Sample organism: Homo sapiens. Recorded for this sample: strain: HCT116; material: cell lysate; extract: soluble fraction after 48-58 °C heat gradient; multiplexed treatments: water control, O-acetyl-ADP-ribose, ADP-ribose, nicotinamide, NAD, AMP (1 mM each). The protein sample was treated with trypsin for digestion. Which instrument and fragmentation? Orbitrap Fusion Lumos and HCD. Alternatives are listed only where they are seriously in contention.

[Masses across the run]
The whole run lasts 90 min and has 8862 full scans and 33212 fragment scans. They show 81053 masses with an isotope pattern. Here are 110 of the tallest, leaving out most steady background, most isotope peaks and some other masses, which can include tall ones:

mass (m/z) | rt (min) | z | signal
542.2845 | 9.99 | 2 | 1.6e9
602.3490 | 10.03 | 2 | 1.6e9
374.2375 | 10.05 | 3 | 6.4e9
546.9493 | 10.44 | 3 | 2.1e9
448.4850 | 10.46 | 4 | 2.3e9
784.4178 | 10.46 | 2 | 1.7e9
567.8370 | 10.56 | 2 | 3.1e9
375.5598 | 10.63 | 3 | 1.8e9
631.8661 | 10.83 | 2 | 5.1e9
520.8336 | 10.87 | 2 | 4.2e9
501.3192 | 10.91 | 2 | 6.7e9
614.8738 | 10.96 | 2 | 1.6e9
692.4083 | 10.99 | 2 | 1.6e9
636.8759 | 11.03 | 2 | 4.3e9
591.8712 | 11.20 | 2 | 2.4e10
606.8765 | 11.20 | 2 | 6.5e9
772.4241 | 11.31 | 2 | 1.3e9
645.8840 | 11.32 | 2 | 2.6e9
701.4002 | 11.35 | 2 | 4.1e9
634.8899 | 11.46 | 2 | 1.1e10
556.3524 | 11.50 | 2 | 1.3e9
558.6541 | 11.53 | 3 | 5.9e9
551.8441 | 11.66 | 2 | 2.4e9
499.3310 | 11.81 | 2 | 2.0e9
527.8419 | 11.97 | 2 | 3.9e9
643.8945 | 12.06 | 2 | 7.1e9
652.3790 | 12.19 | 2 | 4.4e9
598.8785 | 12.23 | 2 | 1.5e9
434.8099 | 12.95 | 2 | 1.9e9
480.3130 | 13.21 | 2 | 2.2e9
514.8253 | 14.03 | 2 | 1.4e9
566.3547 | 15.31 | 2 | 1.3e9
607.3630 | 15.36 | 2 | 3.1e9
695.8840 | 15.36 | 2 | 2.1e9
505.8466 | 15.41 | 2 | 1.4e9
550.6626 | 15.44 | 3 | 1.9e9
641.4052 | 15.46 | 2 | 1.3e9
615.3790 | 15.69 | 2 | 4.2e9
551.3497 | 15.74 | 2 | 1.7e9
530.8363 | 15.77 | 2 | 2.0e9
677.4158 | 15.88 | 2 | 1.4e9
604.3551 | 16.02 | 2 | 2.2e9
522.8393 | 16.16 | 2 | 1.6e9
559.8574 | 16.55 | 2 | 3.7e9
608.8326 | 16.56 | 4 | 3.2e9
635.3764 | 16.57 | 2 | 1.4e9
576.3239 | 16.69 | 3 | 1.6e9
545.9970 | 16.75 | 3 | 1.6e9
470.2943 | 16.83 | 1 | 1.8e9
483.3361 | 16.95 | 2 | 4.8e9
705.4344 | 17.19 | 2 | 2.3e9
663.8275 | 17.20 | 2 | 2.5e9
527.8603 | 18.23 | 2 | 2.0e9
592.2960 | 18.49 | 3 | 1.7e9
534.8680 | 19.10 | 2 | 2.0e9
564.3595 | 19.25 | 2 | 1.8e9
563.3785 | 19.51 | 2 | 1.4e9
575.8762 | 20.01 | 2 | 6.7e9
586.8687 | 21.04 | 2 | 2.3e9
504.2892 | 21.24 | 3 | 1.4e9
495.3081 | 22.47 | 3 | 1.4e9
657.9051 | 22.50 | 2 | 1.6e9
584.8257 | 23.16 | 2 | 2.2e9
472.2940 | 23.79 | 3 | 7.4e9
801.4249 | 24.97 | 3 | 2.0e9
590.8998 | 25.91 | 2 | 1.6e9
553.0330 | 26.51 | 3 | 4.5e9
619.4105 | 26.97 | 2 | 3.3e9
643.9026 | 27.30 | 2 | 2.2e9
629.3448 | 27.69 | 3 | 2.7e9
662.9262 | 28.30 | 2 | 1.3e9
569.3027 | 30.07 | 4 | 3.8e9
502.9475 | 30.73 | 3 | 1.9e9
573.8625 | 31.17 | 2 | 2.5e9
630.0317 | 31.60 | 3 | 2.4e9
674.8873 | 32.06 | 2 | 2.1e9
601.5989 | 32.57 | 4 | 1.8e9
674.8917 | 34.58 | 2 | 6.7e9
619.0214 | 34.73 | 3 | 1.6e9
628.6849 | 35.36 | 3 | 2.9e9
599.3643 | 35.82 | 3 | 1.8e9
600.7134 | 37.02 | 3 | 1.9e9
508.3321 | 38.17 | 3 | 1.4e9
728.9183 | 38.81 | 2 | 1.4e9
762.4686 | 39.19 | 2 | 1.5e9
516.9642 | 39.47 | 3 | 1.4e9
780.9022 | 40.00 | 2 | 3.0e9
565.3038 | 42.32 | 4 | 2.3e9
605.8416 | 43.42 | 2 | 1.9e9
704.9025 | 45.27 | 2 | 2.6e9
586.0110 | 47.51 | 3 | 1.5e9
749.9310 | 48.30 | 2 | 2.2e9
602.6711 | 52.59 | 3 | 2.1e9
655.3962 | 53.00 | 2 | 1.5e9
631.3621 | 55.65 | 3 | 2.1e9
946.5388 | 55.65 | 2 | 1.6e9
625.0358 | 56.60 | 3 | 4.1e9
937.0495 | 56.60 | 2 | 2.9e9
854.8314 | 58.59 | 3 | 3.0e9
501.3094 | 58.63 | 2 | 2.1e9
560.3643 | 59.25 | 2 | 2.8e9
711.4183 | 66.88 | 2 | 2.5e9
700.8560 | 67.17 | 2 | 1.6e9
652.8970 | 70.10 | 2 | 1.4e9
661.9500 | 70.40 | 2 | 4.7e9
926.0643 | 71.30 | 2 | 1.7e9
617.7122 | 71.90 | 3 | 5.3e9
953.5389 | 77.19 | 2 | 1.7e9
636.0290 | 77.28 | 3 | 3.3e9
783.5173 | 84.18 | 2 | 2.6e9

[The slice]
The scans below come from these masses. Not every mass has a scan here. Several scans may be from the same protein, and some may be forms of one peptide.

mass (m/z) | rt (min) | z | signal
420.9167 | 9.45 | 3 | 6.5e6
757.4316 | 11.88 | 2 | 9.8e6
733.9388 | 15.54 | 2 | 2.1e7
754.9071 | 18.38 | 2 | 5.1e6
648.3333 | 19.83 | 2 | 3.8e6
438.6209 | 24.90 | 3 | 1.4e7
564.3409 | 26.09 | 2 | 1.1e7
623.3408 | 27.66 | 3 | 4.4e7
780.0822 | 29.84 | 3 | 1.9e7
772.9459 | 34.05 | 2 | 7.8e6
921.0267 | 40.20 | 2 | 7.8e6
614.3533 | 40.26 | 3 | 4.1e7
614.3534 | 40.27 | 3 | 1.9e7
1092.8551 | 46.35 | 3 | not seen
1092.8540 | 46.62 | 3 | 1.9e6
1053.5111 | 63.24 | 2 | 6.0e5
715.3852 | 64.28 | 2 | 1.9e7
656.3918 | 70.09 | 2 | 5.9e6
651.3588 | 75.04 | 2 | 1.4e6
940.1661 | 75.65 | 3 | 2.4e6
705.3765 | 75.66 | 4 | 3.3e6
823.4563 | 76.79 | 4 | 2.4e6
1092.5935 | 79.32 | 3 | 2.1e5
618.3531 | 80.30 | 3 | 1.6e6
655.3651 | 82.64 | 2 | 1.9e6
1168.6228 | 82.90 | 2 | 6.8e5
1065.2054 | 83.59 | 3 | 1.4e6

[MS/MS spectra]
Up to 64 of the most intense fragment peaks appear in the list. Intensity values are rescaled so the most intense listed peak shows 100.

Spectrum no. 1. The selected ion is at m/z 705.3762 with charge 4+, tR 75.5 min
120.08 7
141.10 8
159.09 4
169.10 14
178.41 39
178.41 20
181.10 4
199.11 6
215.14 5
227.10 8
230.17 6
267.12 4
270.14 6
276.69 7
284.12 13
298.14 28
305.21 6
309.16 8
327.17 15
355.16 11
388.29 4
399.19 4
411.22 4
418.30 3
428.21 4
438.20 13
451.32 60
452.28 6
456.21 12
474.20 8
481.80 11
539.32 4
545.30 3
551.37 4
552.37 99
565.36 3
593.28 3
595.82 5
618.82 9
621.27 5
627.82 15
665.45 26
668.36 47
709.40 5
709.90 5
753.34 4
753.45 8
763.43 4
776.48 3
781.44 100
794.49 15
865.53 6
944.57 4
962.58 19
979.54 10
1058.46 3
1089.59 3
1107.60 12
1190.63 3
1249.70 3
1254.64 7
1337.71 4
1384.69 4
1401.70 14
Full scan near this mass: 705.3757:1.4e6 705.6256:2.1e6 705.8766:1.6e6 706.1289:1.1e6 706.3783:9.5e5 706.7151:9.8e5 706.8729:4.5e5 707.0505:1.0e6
Assignment: [TMTpro]-FSELPTQM[Oxidation]FPEGATPAEITK[TMTpro]
Certainty: 0.99
Source protein: Protein AAR2 homolog (AAR2, Q9Y312)
Fragment annotation:
451.32,y1
552.37,y2
276.69,y2 2+
665.45,y3
794.49,y4
865.53,y5
962.58,y6
481.80,y6 2+
709.40,y11 2+
452.28,b1
539.32,b2
668.36,b3
781.44,b4
979.54,b6
1107.60,b7
1254.64,b8
1401.70,b9
776.48,y4-H2O
944.57,y6-H2O
763.43,b4-H2O
1089.59,b7-H2O
1190.63,b8-CH4SO
1337.71,b9-CH4SO
1384.69,b9-NH3
753.45,a4
141.10,internal PA-CO
169.10,internal PA
181.10,internal PT-H2O
199.11,internal PT
215.14,internal IT
227.10,internal PE
270.14,internal ATP
284.12,internal PEG
298.14,internal PAE
309.16,internal PTQ-H2O
327.17,internal PTQ
355.16,internal PEGA
399.19,internal TPAE
411.22,internal PAEI
456.21,internal PEGAT
474.20,internal PTQM[Oxidation]
621.27,internal PTQM[Oxidation]F
120.08,imm. F
305.21,cleaved tag
709.90,y11 2+ iso1

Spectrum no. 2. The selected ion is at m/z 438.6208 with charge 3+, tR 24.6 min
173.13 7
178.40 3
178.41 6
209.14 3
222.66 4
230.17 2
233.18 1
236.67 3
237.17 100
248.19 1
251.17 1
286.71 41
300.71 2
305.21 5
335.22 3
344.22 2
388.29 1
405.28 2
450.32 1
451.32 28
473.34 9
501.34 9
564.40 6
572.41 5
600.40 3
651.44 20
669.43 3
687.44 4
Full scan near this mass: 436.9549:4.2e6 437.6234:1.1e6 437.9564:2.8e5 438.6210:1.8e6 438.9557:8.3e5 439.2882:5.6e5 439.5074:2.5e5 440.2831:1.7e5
Assignment: no confident match

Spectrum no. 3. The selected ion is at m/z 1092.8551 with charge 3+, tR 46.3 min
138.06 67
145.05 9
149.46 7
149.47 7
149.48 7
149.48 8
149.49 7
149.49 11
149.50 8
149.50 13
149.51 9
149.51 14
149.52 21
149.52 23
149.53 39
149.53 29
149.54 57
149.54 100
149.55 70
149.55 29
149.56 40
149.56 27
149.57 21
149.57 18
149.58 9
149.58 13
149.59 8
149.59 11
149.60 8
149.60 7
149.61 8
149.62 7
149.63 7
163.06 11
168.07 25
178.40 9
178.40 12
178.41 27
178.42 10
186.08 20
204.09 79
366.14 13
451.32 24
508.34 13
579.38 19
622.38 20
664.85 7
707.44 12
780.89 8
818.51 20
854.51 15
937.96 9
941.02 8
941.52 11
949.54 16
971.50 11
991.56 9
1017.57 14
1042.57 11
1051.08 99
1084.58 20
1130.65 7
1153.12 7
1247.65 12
Assignment: [TMTpro]-N[Glycan:HexNAc2Hex6]YSVLYFQQK[TMTpro]
Certainty: 0.90
Source protein: Lysosomal Pro-X carboxypeptidase (PRCP, P42785)
Fragment annotation:
451.32,y1
579.38,y2
707.44,y3
854.51,y4
1017.57,y5
1130.65,y6
138.06,ox HexNAc fragment
168.07,ox HexNAc-2H2O
186.08,ox HexNAc-H2O
204.09,ox HexNAc
366.14,ox HexHexNAc
949.54,Y0 2+
1051.08,Y1 2+

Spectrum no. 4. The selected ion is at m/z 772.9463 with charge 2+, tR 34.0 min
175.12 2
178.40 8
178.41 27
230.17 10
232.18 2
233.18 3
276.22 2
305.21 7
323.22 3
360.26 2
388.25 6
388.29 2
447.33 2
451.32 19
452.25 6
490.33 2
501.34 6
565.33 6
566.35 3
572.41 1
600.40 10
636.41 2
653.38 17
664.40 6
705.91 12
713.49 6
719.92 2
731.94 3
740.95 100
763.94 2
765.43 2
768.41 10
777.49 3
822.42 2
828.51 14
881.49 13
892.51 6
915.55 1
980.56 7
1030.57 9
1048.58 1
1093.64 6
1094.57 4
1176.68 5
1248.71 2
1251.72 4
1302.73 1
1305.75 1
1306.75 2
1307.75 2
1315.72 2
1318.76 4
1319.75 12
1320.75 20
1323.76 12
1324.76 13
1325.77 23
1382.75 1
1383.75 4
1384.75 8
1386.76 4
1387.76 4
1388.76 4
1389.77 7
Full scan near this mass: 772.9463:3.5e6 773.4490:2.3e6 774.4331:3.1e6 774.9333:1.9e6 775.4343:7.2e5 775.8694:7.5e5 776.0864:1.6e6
Assignment: [TMTpro]-M[Oxidation]LVLDSDK[TMTpro]
Certainty: 0.99
Source protein: Mitogen-activated protein kinase 14 (MAPK14, Q16539)
Fragment annotation:
451.32,y1
566.35,y2
653.38,y3
768.41,y4
881.49,y5
980.56,y6
1093.64,y7
452.25,b1
565.33,b2
664.40,b3
777.49,b4
892.51,b5
1094.57,b7
501.34,b2-CH4SO
600.40,b3-CH4SO
713.49,b4-CH4SO
828.51,b5-CH4SO
915.55,b6-CH4SO
1030.57,b7-CH4SO
636.41,a3
740.95,parent-CH4SO 2+
763.94,parent-H2O 2+
305.21,cleaved tag

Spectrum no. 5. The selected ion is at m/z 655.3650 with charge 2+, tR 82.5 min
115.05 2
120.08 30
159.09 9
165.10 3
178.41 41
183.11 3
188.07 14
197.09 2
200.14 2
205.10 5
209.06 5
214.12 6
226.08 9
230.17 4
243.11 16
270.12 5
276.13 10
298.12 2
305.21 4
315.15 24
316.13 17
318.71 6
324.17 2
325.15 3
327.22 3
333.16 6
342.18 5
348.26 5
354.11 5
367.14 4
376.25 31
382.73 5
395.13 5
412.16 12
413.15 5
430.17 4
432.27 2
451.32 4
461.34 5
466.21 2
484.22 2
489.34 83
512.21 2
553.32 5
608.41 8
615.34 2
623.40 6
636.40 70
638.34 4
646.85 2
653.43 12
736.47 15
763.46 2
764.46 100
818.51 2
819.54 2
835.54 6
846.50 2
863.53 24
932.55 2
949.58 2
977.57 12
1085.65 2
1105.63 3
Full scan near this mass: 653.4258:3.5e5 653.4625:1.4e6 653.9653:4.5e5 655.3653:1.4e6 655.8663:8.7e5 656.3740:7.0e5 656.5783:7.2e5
Assignment: [TMTpro]-ALFQVNQW
Certainty: 0.99
Source protein: Eukaryotic translation initiation factor 4 gamma 2 (EIF4G2, P78344)
Fragment annotation:
205.10,y1
333.16,y2
376.25,b1
489.34,b2
636.40,b3
764.46,b4
863.53,b5
977.57,b6
1105.63,b7
315.15,y2-H2O
316.13,y2-NH3
430.17,y3-NH3
846.50,b5-NH3
348.26,a1
461.34,a2
608.41,a3
736.47,a4
835.54,a5
949.58,a6
646.85,parent-NH3 2+
214.12,internal VN
243.11,internal NQ
276.13,internal FQ
342.18,internal QVN
120.08,imm. F
159.09,imm. W
305.21,cleaved tag

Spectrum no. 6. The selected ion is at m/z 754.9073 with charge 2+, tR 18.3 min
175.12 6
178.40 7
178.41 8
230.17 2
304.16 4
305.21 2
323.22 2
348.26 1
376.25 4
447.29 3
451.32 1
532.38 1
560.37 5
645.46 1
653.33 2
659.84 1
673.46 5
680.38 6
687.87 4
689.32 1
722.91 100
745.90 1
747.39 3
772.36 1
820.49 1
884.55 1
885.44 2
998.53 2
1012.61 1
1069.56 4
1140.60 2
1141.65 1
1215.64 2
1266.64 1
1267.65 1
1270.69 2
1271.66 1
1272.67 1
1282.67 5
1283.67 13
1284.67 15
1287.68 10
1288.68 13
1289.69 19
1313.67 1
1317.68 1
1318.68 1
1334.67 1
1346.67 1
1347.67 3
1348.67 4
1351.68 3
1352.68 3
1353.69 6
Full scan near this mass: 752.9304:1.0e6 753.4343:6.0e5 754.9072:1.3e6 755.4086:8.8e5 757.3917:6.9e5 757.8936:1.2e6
Assignment: [TMTpro]-AALLM[Oxidation]QQEER
Certainty: 0.90
Source protein: Splicing factor 3B subunit 2 (SF3B2, Q13435)
Fragment annotation:
175.12,y1
304.16,y2
689.32,y5
376.25,b1
447.29,b2
560.37,b3
673.46,b4
820.49,b5
772.36,y6-CH4SO
885.44,y7-CH4SO
998.53,y8-CH4SO
1069.56,y9-CH4SO
884.55,b6-CH4SO
1012.61,b7-CH4SO
1141.65,b8-CH4SO
1270.69,b9-CH4SO
348.26,a1
532.38,a3
645.46,a4
722.91,parent-CH4SO 2+
745.90,parent-H2O 2+
305.21,cleaved tag

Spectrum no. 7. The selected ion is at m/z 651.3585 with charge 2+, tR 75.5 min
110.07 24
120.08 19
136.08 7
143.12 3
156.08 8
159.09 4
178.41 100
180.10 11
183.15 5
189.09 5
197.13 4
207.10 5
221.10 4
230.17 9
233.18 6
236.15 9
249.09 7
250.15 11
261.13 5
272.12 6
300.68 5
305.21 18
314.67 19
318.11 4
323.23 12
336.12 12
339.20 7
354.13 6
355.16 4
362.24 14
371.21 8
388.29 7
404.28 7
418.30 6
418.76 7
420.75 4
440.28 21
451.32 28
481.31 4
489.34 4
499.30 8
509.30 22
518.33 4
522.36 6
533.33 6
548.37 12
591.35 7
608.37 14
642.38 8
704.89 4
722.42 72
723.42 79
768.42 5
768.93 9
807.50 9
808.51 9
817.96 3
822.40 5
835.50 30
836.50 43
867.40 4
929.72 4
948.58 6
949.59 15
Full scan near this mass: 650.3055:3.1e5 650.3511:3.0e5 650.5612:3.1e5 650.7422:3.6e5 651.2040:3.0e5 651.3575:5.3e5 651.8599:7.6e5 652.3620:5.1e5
Assignment: [TMTpro]-GFVNILM[Oxidation]TS
Certainty: 0.99
Source protein: Eukaryotic translation initiation factor 4 gamma 2 (EIF4G2, P78344)
Fragment annotation:
207.10,y2
354.13,y3
362.24,b1
509.30,b2
608.37,b3
722.42,b4
835.50,b5
948.58,b6
189.09,y2-H2O
336.12,y3-H2O
481.31,a2
807.50,a5
120.08,imm. F
305.21,cleaved tag
808.51,a5 iso1

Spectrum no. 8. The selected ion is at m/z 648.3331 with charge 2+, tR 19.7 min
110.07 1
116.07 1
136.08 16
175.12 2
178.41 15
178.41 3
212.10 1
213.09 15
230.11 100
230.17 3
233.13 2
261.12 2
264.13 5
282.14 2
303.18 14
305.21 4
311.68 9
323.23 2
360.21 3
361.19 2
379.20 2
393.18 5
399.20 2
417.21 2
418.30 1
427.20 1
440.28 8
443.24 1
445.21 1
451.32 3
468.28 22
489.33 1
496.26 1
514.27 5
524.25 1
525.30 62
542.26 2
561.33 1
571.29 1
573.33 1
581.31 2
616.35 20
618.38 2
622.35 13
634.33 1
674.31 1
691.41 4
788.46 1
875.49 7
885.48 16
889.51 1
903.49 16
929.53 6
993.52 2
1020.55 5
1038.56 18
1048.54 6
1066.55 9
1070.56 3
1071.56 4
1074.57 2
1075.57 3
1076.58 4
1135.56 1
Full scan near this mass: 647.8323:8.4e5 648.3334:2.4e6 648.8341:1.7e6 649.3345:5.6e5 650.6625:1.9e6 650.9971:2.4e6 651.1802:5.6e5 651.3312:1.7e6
Assignment: [TMTpro]-YGPPPSYPN
Certainty: 0.98
Source protein: Splicing factor 3B subunit 2 (SF3B2, Q13435)
Fragment annotation:
230.11,y2
393.18,y3
674.31,y6
468.28,b1
525.30,b2
622.35,b3
903.49,b6
1066.55,b7
212.10,y2-H2O
213.09,y2-NH3
885.48,b6-H2O
1048.54,b7-H2O
440.28,a1
875.49,a6
1038.56,a7
233.13,internal YP-CO
261.12,internal YP
264.13,internal PPS-H2O
282.14,internal PPS
379.20,internal PPPS
445.21,internal PPSY
542.26,internal PPPSY
136.08,imm. Y
305.21,cleaved tag

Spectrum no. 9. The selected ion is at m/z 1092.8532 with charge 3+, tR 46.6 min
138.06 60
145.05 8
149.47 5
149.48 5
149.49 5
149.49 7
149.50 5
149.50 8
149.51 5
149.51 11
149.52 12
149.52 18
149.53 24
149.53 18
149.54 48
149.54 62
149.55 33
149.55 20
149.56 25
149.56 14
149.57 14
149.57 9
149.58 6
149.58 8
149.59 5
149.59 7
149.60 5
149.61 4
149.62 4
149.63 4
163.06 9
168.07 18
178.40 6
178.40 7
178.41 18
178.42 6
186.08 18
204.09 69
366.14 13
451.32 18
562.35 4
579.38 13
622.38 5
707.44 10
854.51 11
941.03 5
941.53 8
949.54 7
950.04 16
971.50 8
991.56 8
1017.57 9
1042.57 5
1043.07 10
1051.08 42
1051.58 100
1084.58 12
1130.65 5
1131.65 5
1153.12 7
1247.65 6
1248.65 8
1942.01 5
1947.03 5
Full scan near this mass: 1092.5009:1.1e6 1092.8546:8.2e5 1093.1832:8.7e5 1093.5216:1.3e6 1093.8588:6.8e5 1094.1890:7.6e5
Assignment: [TMTpro]-N[Glycan:HexNAc2Hex6]YSVLYFQQK[TMTpro]
Certainty: 0.90
Source protein: Lysosomal Pro-X carboxypeptidase (PRCP, P42785)
Fragment annotation:
451.32,y1
579.38,y2
707.44,y3
854.51,y4
1017.57,y5
1130.65,y6
562.35,y2-NH3
138.06,ox HexNAc fragment
168.07,ox HexNAc-2H2O
186.08,ox HexNAc-H2O
204.09,ox HexNAc
366.14,ox HexHexNAc
949.54,Y0 2+
1051.08,Y1 2+
1051.58,Y1 2+ iso1
1131.65,y6 iso1

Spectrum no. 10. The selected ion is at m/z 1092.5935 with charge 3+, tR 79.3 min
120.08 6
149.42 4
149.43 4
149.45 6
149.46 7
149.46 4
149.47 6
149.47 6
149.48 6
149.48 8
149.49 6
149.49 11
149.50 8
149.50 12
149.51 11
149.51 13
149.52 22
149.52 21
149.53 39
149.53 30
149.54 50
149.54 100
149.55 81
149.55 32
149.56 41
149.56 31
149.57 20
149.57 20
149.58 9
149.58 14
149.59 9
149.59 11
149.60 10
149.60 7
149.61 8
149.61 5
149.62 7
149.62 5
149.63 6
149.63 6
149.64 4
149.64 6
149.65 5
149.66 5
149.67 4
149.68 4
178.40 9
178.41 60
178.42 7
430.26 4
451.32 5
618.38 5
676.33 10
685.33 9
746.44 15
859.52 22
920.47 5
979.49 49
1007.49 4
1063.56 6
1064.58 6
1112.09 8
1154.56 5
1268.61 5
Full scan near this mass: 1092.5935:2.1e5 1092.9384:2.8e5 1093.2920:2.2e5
Assignment: [TMTpro]-AELQLPPPPPPGHYGAWAAQELQ[Deamidated]AK[TMTpro]
Certainty: 0.25
Alternative assignments: [TMTpro]-AELQLPPPPPPGHYGAWAAQ[Deamidated]ELQAK[TMTpro], probability 0.20; something else, probability 0.55
These differ only in where the modification sits.
Source protein: Splicing factor 3B subunit 2 (SF3B2, Q13435), if the peptide is right
Fragment annotation (best match):
451.32,y1
1063.56,y17 2+
1112.09,y18 2+
618.38,b3
746.44,b4
859.52,b5

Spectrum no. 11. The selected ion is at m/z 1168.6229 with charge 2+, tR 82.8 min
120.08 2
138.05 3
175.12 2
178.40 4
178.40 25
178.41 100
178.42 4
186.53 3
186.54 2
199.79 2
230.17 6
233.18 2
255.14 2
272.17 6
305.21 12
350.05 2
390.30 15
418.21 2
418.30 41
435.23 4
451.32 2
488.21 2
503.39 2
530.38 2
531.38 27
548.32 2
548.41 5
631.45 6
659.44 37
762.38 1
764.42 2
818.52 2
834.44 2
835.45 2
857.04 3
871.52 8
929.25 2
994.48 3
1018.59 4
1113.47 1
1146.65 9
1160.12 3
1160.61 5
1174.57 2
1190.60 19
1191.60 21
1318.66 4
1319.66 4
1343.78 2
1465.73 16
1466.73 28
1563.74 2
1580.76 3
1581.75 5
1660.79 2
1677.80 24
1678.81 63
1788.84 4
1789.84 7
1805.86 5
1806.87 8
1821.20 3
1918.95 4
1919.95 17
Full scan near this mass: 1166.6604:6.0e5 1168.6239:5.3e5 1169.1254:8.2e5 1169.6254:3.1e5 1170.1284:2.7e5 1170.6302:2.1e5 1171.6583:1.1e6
Assignment: [TMTpro]-LLQPDFQPVC[Carbamidomethyl]ASQLYPR
Certainty: 0.99
Source protein: Dynactin subunit 4 (DCTN4, Q9UJW0)
Fragment annotation:
175.12,y1
272.17,y2
435.23,y3
548.32,y4
834.44,y7
994.48,y8
1190.60,y10
1318.66,y11
1465.73,y12
1580.76,y13
1677.80,y14
1805.86,y15
1918.95,y16
418.30,b1
531.38,b2
659.44,b3
871.52,b5
1018.59,b6
1146.65,b7
255.14,y2-NH3
418.21,y3-NH3
1660.79,y14-NH3
1788.84,y15-NH3
390.30,a1
503.39,a2
631.45,a3
488.21,internal QPDF
120.08,imm. F
305.21,cleaved tag
1191.60,y10 iso1
1319.66,y11 iso1
1789.84,y15-NH3 iso1
1806.87,y15 iso1

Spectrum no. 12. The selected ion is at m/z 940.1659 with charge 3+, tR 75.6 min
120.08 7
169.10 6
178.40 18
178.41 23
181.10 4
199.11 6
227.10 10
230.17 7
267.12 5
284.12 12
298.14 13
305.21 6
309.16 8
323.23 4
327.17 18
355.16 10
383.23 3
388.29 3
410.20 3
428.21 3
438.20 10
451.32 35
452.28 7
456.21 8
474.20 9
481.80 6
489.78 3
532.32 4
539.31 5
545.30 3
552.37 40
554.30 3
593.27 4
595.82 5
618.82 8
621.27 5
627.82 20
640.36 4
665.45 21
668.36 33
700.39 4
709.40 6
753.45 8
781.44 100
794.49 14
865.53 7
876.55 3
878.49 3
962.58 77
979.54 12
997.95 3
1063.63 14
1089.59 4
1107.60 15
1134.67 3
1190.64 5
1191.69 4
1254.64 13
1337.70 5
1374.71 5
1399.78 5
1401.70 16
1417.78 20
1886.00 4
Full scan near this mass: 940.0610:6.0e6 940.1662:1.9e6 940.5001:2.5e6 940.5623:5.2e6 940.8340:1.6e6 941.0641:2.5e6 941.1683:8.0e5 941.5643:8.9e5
Same neutral mass as scan 1, in a different charge state and at about the same time. The peaks in common include scan 1's y1, y2, y3, y4, y5, y6, y6 2+ and y11 2+.
Assignment: [TMTpro]-FSELPTQM[Oxidation]FPEGATPAEITK[TMTpro]
Certainty: 0.99
Source protein: Protein AAR2 homolog (AAR2, Q9Y312)
Fragment annotation:
451.32,y1
552.37,y2
665.45,y3
794.49,y4
865.53,y5
962.58,y6
481.80,y6 2+
1063.63,y7
532.32,y7 2+
1134.67,y8
1191.69,y9
1417.78,y11
709.40,y11 2+
452.28,b1
539.31,b2
668.36,b3
781.44,b4
878.49,b5
979.54,b6
1107.60,b7
1254.64,b8
1401.70,b9
1399.78,y11-H2O
700.39,y11-H2O 2+
1089.59,b7-H2O
1190.64,b8-CH4SO
1337.70,b9-CH4SO
640.36,a3
753.45,a4
169.10,internal PA
181.10,internal PT-H2O
199.11,internal PT
227.10,internal PE
284.12,internal PEG
298.14,internal PAE
309.16,internal PTQ-H2O
327.17,internal PTQ
355.16,internal PEGA
456.21,internal PEGAT
474.20,internal PTQM[Oxidation]
621.27,internal PTQM[Oxidation]F
120.08,imm. F
305.21,cleaved tag

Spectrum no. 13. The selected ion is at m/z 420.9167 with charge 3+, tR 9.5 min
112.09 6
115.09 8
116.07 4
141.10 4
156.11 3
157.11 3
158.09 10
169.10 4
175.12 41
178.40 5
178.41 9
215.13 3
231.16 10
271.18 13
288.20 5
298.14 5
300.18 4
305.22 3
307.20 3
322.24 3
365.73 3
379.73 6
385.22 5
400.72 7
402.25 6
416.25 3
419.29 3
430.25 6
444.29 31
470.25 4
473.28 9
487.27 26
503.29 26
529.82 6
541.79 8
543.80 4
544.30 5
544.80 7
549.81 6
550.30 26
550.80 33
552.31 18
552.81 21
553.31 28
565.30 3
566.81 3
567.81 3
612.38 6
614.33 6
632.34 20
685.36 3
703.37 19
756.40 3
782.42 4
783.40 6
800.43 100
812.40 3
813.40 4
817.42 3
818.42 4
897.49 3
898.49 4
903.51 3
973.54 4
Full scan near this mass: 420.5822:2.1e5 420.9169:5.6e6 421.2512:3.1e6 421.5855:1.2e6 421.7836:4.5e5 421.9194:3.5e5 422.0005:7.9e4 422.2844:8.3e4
Assignment: [TMTpro]-RPAETNLR
Certainty: 0.99
Source protein: Glutamine synthetase (GLUL, P15104)
Fragment annotation:
175.12,y1
288.20,y2
402.25,y3
503.29,y4
632.34,y5
703.37,y6
800.43,y7
400.72,y7 2+
231.16,b1 2+
379.73,b4 2+
430.25,b5 2+
973.54,b6
487.27,b6 2+
157.11,y1-H2O
158.09,y1-NH3
271.18,y2-NH3
385.22,y3-NH3
614.33,y5-H2O
685.36,y6-H2O
782.42,y7-H2O
783.40,y7-NH3
612.38,b3-NH3
141.10,internal PA-CO
169.10,internal PA
298.14,internal PAE
112.09,imm. R-NH3
305.22,cleaved tag

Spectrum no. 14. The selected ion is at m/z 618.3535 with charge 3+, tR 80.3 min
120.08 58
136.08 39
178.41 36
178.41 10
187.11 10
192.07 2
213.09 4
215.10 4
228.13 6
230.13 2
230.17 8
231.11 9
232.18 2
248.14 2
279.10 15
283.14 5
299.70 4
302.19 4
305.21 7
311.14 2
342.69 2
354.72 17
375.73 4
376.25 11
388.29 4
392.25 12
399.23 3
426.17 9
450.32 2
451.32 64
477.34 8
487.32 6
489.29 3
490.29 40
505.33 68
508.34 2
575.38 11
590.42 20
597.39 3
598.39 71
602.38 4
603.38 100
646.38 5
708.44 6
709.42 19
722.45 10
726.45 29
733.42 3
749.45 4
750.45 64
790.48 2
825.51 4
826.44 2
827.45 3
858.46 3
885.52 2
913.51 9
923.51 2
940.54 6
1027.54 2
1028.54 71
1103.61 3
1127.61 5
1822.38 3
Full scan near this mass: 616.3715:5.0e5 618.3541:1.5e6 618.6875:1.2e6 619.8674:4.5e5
Assignment: [TMTpro]-ANLFYDVQFK[TMTpro]
Certainty: 0.99
Source protein: ATP-dependent DNA helicase Q5 (RECQL5, O94762)
Fragment annotation:
451.32,y1
598.39,y2
299.70,y2 2+
726.45,y3
825.51,y4
940.54,y5
1103.61,y6
376.25,b1
490.29,b2
603.38,b3
750.45,b4
913.51,b5
1028.54,b6
1127.61,b7
708.44,y3-H2O
709.42,y3-NH3
923.51,y5-NH3
733.42,b4-NH3
575.38,a3
722.45,a4
885.52,a5
187.11,internal DV-CO
215.10,internal DV
228.13,internal NL
279.10,internal YD
283.14,internal FY-CO
311.14,internal FY
426.17,internal FYD
120.08,imm. F
136.08,imm. Y
305.21,cleaved tag

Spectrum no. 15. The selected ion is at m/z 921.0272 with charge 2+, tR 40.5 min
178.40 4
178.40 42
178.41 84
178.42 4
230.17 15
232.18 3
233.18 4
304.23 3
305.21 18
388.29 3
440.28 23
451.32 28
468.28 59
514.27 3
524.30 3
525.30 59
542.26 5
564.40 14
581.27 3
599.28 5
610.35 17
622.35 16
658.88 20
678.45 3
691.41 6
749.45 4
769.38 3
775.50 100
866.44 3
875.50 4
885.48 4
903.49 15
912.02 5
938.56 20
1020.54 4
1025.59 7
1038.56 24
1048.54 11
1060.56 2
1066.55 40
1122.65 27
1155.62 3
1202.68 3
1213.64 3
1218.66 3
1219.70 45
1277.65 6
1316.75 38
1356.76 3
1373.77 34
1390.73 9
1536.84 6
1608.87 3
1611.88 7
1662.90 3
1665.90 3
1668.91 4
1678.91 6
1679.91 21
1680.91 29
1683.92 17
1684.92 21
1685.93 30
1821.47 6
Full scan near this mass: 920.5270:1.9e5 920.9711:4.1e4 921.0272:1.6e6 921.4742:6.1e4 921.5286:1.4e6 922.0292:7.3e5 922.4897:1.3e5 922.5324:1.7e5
Against scan 8, the neutral mass is about 545.39 Da heavier. The peaks in common include that scan's b1, b2, b3, b6 and b7. Shifted by that mass: that scan's y2 to 775.50 (y4 here), y3 to 938.56 (y5 here), y6 to 1219.70 (y8 here).
Assignment: [TMTpro]-YGPPPSYPNLK[TMTpro]
Certainty: 0.99
Source protein: Splicing factor 3B subunit 2 (SF3B2, Q13435)
Fragment annotation:
451.32,y1
564.40,y2
678.45,y3
775.50,y4
938.56,y5
1025.59,y6
1122.65,y7
1219.70,y8
610.35,y8 2+
1316.75,y9
658.88,y9 2+
1373.77,y10
468.28,b1
525.30,b2
622.35,b3
903.49,b6
1066.55,b7
1277.65,b9
1390.73,b10
1202.68,y8-NH3
885.48,b6-H2O
1048.54,b7-H2O
440.28,a1
875.50,a6
1038.56,a7
912.02,parent-H2O 2+
542.26,internal PPPSY
305.21,cleaved tag

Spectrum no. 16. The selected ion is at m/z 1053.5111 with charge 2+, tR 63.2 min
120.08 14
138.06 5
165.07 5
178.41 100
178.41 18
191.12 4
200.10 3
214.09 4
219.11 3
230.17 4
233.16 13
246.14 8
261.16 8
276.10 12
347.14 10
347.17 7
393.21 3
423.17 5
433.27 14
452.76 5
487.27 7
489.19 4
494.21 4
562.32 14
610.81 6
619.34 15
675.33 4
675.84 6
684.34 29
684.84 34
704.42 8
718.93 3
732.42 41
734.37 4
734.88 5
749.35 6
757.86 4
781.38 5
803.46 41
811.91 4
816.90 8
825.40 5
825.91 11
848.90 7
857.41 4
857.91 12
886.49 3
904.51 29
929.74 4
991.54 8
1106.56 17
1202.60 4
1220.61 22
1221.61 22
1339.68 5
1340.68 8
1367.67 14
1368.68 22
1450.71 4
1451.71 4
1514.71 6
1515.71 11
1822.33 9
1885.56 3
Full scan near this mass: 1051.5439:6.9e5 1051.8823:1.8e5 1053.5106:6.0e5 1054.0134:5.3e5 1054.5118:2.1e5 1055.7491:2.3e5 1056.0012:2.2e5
Assignment: [TMTpro]-QEGIATSDNFM[Oxidation]QAFLN
Certainty: 0.99
Source protein: Eukaryotic translation initiation factor 4 gamma 2 (EIF4G2, P78344)
Fragment annotation:
246.14,y2
393.21,y3
433.27,b1
562.32,b2
619.34,b3
732.42,b4
803.46,b5
904.51,b6
991.54,b7
1106.56,b8
1220.61,b9
1367.67,b10
1514.71,b11
886.49,b6-H2O
1202.60,b9-H2O
1450.71,b11-CH4SO
704.42,a4
1339.68,a10
347.14,internal M[Oxidation]QA
347.17,internal QAF
423.17,internal FM[Oxidation]Q
494.21,internal FM[Oxidation]QA
120.08,imm. F
1221.61,b9 iso1
1340.68,a10 iso1
1368.68,b10 iso1
1451.71,b11-CH4SO iso1

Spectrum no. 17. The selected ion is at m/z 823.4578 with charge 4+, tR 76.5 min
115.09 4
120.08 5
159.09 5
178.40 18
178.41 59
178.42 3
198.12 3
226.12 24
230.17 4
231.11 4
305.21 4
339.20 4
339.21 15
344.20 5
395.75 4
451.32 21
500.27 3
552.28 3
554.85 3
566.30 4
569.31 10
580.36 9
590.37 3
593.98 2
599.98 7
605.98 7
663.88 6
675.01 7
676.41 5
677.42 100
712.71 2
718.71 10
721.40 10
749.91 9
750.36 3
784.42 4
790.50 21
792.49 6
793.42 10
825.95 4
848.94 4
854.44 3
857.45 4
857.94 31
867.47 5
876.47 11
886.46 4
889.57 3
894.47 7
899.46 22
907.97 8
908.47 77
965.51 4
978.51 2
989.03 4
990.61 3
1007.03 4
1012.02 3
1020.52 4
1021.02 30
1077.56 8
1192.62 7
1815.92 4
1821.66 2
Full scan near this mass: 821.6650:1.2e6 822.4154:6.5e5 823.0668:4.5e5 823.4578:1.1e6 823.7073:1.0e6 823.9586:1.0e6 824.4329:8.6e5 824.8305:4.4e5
Assignment: [TMTpro]-K[TMTpro]IEEAM[Oxidation]DGSETPQLFTVLPEK[TMTpro]
Certainty: 0.99
Source protein: Splicing factor 3B subunit 2 (SF3B2, Q13435)
Fragment annotation:
451.32,y1
580.36,y2
677.42,y3
339.21,y3 2+
790.50,y4
395.75,y4 2+
889.57,y5
990.61,y6
554.85,b4 2+
590.37,b5 2+
663.88,b6 2+
721.40,b7 2+
749.91,b8 2+
793.42,b9 2+
857.94,b10 2+
1815.92,b11
908.47,b11 2+
1021.02,b13 2+
1077.56,b14 2+
784.42,b9-H2O 2+
848.94,b10-H2O 2+
899.46,b11-H2O 2+
1012.02,b13-H2O 2+
1192.62,b16-H2O 2+
198.12,internal PQ-CO
226.12,internal PQ
339.20,internal PQL
120.08,imm. F
305.21,cleaved tag

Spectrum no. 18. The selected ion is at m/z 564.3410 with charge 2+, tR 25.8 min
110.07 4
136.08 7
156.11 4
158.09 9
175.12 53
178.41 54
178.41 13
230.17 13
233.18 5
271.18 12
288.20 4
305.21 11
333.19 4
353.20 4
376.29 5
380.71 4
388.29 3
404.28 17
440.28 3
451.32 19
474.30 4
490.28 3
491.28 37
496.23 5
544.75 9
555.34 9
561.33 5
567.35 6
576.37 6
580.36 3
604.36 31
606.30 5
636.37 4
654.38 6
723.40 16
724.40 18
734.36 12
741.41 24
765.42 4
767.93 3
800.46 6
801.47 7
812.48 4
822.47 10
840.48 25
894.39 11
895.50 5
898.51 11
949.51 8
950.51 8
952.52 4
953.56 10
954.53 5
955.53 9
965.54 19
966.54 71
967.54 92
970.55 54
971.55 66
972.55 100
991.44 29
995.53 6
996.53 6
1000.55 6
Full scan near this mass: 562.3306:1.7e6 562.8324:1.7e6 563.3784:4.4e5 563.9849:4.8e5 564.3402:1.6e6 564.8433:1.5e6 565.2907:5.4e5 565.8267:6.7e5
Assignment: [TMTpro]-VYSSVLR
Certainty: 0.99
Source protein: Vacuolar fusion protein CCZ1 homolog (CCZ1, P86791)
Fragment annotation:
175.12,y1
288.20,y2
474.30,y4
561.33,y5
724.40,y6
404.28,b1
567.35,b2
654.38,b3
741.41,b4
840.48,b5
953.56,b6
158.09,y1-NH3
271.18,y2-NH3
636.37,b3-H2O
723.40,b4-H2O
822.47,b5-H2O
376.29,a1
812.48,a5
555.34,parent-H2O 2+
136.08,imm. Y
305.21,cleaved tag

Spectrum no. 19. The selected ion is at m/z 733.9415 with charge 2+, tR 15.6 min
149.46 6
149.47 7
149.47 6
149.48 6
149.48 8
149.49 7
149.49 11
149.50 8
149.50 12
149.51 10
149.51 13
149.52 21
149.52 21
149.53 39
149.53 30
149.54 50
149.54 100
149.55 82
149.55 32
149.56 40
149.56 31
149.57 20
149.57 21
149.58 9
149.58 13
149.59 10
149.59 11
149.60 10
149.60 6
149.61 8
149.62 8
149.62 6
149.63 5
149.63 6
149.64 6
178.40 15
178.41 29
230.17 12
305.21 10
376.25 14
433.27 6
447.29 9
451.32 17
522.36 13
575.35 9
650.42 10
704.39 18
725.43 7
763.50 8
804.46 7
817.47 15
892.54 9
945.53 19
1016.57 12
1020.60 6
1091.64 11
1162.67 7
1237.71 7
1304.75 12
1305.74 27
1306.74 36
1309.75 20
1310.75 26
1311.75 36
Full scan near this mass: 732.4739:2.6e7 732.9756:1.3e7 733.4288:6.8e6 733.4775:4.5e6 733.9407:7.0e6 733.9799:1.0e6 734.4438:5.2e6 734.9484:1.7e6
Assignment: [TMTpro]-AAQELQAK[TMTpro]
Certainty: 0.99
Source protein: Splicing factor 3B subunit 2 (SF3B2, Q13435)
Fragment annotation:
451.32,y1
522.36,y2
650.42,y3
763.50,y4
892.54,y5
1020.60,y6
1091.64,y7
376.25,b1
447.29,b2
575.35,b3
704.39,b4
817.47,b5
945.53,b6
1016.57,b7
725.43,parent-NH3 2+
305.21,cleaved tag

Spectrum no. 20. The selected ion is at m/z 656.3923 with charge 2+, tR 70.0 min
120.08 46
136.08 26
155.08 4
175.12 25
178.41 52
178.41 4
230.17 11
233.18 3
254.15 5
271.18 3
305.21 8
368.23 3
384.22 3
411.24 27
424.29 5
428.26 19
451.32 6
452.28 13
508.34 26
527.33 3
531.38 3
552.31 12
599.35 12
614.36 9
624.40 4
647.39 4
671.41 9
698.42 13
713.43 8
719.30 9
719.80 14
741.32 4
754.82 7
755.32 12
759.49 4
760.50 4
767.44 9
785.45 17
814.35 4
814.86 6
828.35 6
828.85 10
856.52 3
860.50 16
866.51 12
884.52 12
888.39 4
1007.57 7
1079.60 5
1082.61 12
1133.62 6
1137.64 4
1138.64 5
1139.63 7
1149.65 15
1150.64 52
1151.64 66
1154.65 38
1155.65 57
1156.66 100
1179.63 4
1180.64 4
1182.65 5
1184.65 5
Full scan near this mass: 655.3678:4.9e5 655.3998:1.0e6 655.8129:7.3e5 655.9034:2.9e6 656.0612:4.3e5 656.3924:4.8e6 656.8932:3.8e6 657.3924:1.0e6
Assignment: [TMTpro]-FFVSVPGVR
Certainty: 0.99
Source protein: Zinc finger protein 669 (ZNF669, Q96BR6)
Fragment annotation:
175.12,y1
428.26,y4
527.33,y5
614.36,y6
713.43,y7
860.50,y8
452.28,b1
599.35,b2
698.42,b3
785.45,b4
884.52,b5
411.24,y4-NH3
767.44,b4-H2O
866.51,b5-H2O
424.29,a1
856.52,a5
647.39,parent-H2O 2+
254.15,internal VPG
120.08,imm. F
305.21,cleaved tag

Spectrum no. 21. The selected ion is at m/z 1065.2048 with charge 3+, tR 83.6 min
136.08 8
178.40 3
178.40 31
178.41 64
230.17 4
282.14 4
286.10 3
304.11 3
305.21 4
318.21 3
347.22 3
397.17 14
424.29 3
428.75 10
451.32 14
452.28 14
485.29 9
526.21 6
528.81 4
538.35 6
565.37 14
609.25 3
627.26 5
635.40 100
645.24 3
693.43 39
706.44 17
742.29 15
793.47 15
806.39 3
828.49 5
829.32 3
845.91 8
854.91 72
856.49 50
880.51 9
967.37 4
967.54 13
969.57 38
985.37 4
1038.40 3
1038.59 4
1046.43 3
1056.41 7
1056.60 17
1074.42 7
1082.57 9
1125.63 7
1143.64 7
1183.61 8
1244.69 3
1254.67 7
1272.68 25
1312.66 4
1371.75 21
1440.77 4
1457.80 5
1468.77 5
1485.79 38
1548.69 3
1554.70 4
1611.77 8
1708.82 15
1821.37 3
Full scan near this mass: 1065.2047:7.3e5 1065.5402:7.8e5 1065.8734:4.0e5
Assignment: [TMTpro]-FLQYISSEVNPPSDETDSSSAPSK[TMTpro]
Certainty: 0.99
Source protein: Eukaryotic translation initiation factor 4 gamma 2 (EIF4G2, P78344)
Fragment annotation:
451.32,y1
538.35,y2
635.40,y3
318.21,y3 2+
706.44,y4
793.47,y5
880.51,y6
967.54,y7
1082.57,y8
1183.61,y9
1312.66,y10
1611.77,y13
806.39,y13 2+
1708.82,y14
854.91,y14 2+
452.28,b1
565.37,b2
693.43,b3
856.49,b4
969.57,b5
1056.60,b6
1143.64,b7
1272.68,b8
1371.75,b9
1485.79,b10
845.91,y14-H2O 2+
1038.59,b6-H2O
1125.63,b7-H2O
1254.67,b8-H2O
1468.77,b10-NH3
424.29,a1
828.49,a4
1244.69,a8
1457.80,a10
282.14,internal PPS
286.10,internal SSE-H2O
304.11,internal SSE
397.17,internal PPSD
526.21,internal PPSDE
627.26,internal PPSDET
645.24,internal PSDETD
136.08,imm. Y
305.21,cleaved tag

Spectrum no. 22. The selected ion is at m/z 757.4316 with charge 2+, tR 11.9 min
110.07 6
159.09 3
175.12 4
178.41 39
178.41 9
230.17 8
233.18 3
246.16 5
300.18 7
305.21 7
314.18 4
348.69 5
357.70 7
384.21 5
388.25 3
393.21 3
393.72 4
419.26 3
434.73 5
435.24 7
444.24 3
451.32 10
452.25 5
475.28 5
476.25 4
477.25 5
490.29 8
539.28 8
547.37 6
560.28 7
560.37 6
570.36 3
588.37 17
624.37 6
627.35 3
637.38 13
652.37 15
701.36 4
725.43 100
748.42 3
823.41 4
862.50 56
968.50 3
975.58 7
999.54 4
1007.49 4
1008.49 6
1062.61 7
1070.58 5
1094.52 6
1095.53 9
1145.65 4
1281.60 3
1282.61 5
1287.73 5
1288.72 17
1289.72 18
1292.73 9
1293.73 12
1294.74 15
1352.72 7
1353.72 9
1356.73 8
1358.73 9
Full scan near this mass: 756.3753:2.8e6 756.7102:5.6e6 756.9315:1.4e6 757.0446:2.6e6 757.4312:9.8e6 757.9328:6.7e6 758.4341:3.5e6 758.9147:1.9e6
Assignment: [TMTpro]-M[Oxidation]SLPQGEK[TMTpro]
Certainty: 0.99
Source protein: Glutamine synthetase (GLUL, P15104)
Fragment annotation:
451.32,y1
637.38,y3
862.50,y5
975.58,y6
1062.61,y7
452.25,b1
539.28,b2
652.37,b3
475.28,b2-CH4SO
588.37,b3-CH4SO
999.54,b7-CH4SO
624.37,a3
725.43,parent-CH4SO 2+
748.42,parent-H2O 2+
305.21,cleaved tag

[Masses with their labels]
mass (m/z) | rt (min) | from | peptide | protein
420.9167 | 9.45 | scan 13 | [TMTpro]-RPAETNLR | GLUL
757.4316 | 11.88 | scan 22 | [TMTpro]-M[Oxidation]SLPQGEK[TMTpro] | GLUL
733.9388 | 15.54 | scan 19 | [TMTpro]-AAQELQAK[TMTpro] | SF3B2
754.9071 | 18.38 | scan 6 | [TMTpro]-AALLM[Oxidation]QQEER | SF3B2
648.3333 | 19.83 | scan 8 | [TMTpro]-YGPPPSYPN | SF3B2
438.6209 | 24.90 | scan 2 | unknown | -
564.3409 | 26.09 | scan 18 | [TMTpro]-VYSSVLR | CCZ1
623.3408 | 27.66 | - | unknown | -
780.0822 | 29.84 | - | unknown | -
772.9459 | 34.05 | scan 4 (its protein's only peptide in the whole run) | [TMTpro]-M[Oxidation]LVLDSDK[TMTpro] | MAPK14 (rests on one peptide)
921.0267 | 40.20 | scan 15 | [TMTpro]-YGPPPSYPNLK[TMTpro] | SF3B2
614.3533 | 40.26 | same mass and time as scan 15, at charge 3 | [TMTpro]-YGPPPSYPNLK[TMTpro] | SF3B2
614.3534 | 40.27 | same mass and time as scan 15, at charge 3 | [TMTpro]-YGPPPSYPNLK[TMTpro] | SF3B2
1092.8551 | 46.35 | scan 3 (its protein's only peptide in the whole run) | [TMTpro]-N[Glycan:HexNAc2Hex6]YSVLYFQQK[TMTpro] | PRCP (rests on one peptide)
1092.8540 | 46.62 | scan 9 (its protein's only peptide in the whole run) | [TMTpro]-N[Glycan:HexNAc2Hex6]YSVLYFQQK[TMTpro] | PRCP (rests on one peptide)
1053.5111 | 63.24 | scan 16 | [TMTpro]-QEGIATSDNFM[Oxidation]QAFLN | EIF4G2
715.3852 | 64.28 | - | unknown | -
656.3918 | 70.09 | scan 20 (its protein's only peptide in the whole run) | [TMTpro]-FFVSVPGVR | ZNF669 (rests on one peptide)
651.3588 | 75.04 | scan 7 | [TMTpro]-GFVNILM[Oxidation]TS | EIF4G2
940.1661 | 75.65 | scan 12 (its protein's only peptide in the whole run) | [TMTpro]-FSELPTQM[Oxidation]FPEGATPAEITK[TMTpro] | AAR2 (rests on one peptide)
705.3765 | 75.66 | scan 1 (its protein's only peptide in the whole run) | [TMTpro]-FSELPTQM[Oxidation]FPEGATPAEITK[TMTpro] | AAR2 (rests on one peptide)
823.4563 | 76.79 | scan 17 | [TMTpro]-K[TMTpro]IEEAM[Oxidation]DGSETPQLFTVLPEK[TMTpro] | SF3B2
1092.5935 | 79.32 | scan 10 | [TMTpro]-AELQLPPPPPPGHYGAWAAQELQ[Deamidated]AK[TMTpro] (only a guess) | SF3B2, if the peptide is right
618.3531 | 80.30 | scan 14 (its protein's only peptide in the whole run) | [TMTpro]-ANLFYDVQFK[TMTpro] | RECQL5 (rests on one peptide)
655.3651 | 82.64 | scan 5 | [TMTpro]-ALFQVNQW | EIF4G2
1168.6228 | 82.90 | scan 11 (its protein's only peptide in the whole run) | [TMTpro]-LLQPDFQPVC[Carbamidomethyl]ASQLYPR | DCTN4 (rests on one peptide)
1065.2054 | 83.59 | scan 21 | [TMTpro]-FLQYISSEVNPPSDETDSSSAPSK[TMTpro] | EIF4G2

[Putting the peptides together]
- Scans 5, 7, 16 and 21: 4 peptides of Eukaryotic translation initiation factor 4 gamma 2 (EIF4G2, P78344). These scans cover residues 609-624, 767-799 and 883-890 of its 907 residues.
- Scans 6, 8, 15, 17 and 19: 5 peptides of Splicing factor 3B subunit 2 (SF3B2, Q13435). These scans cover residues 28-35, 154-163, 639-649 and 770-790 of its 895 residues. Scan 10 may belong here too.
- Scans 13 and 22: 2 peptides of Glutamine synthetase (GLUL, P15104). These scans cover residues 18-25 and 107-114 of its 373 residues.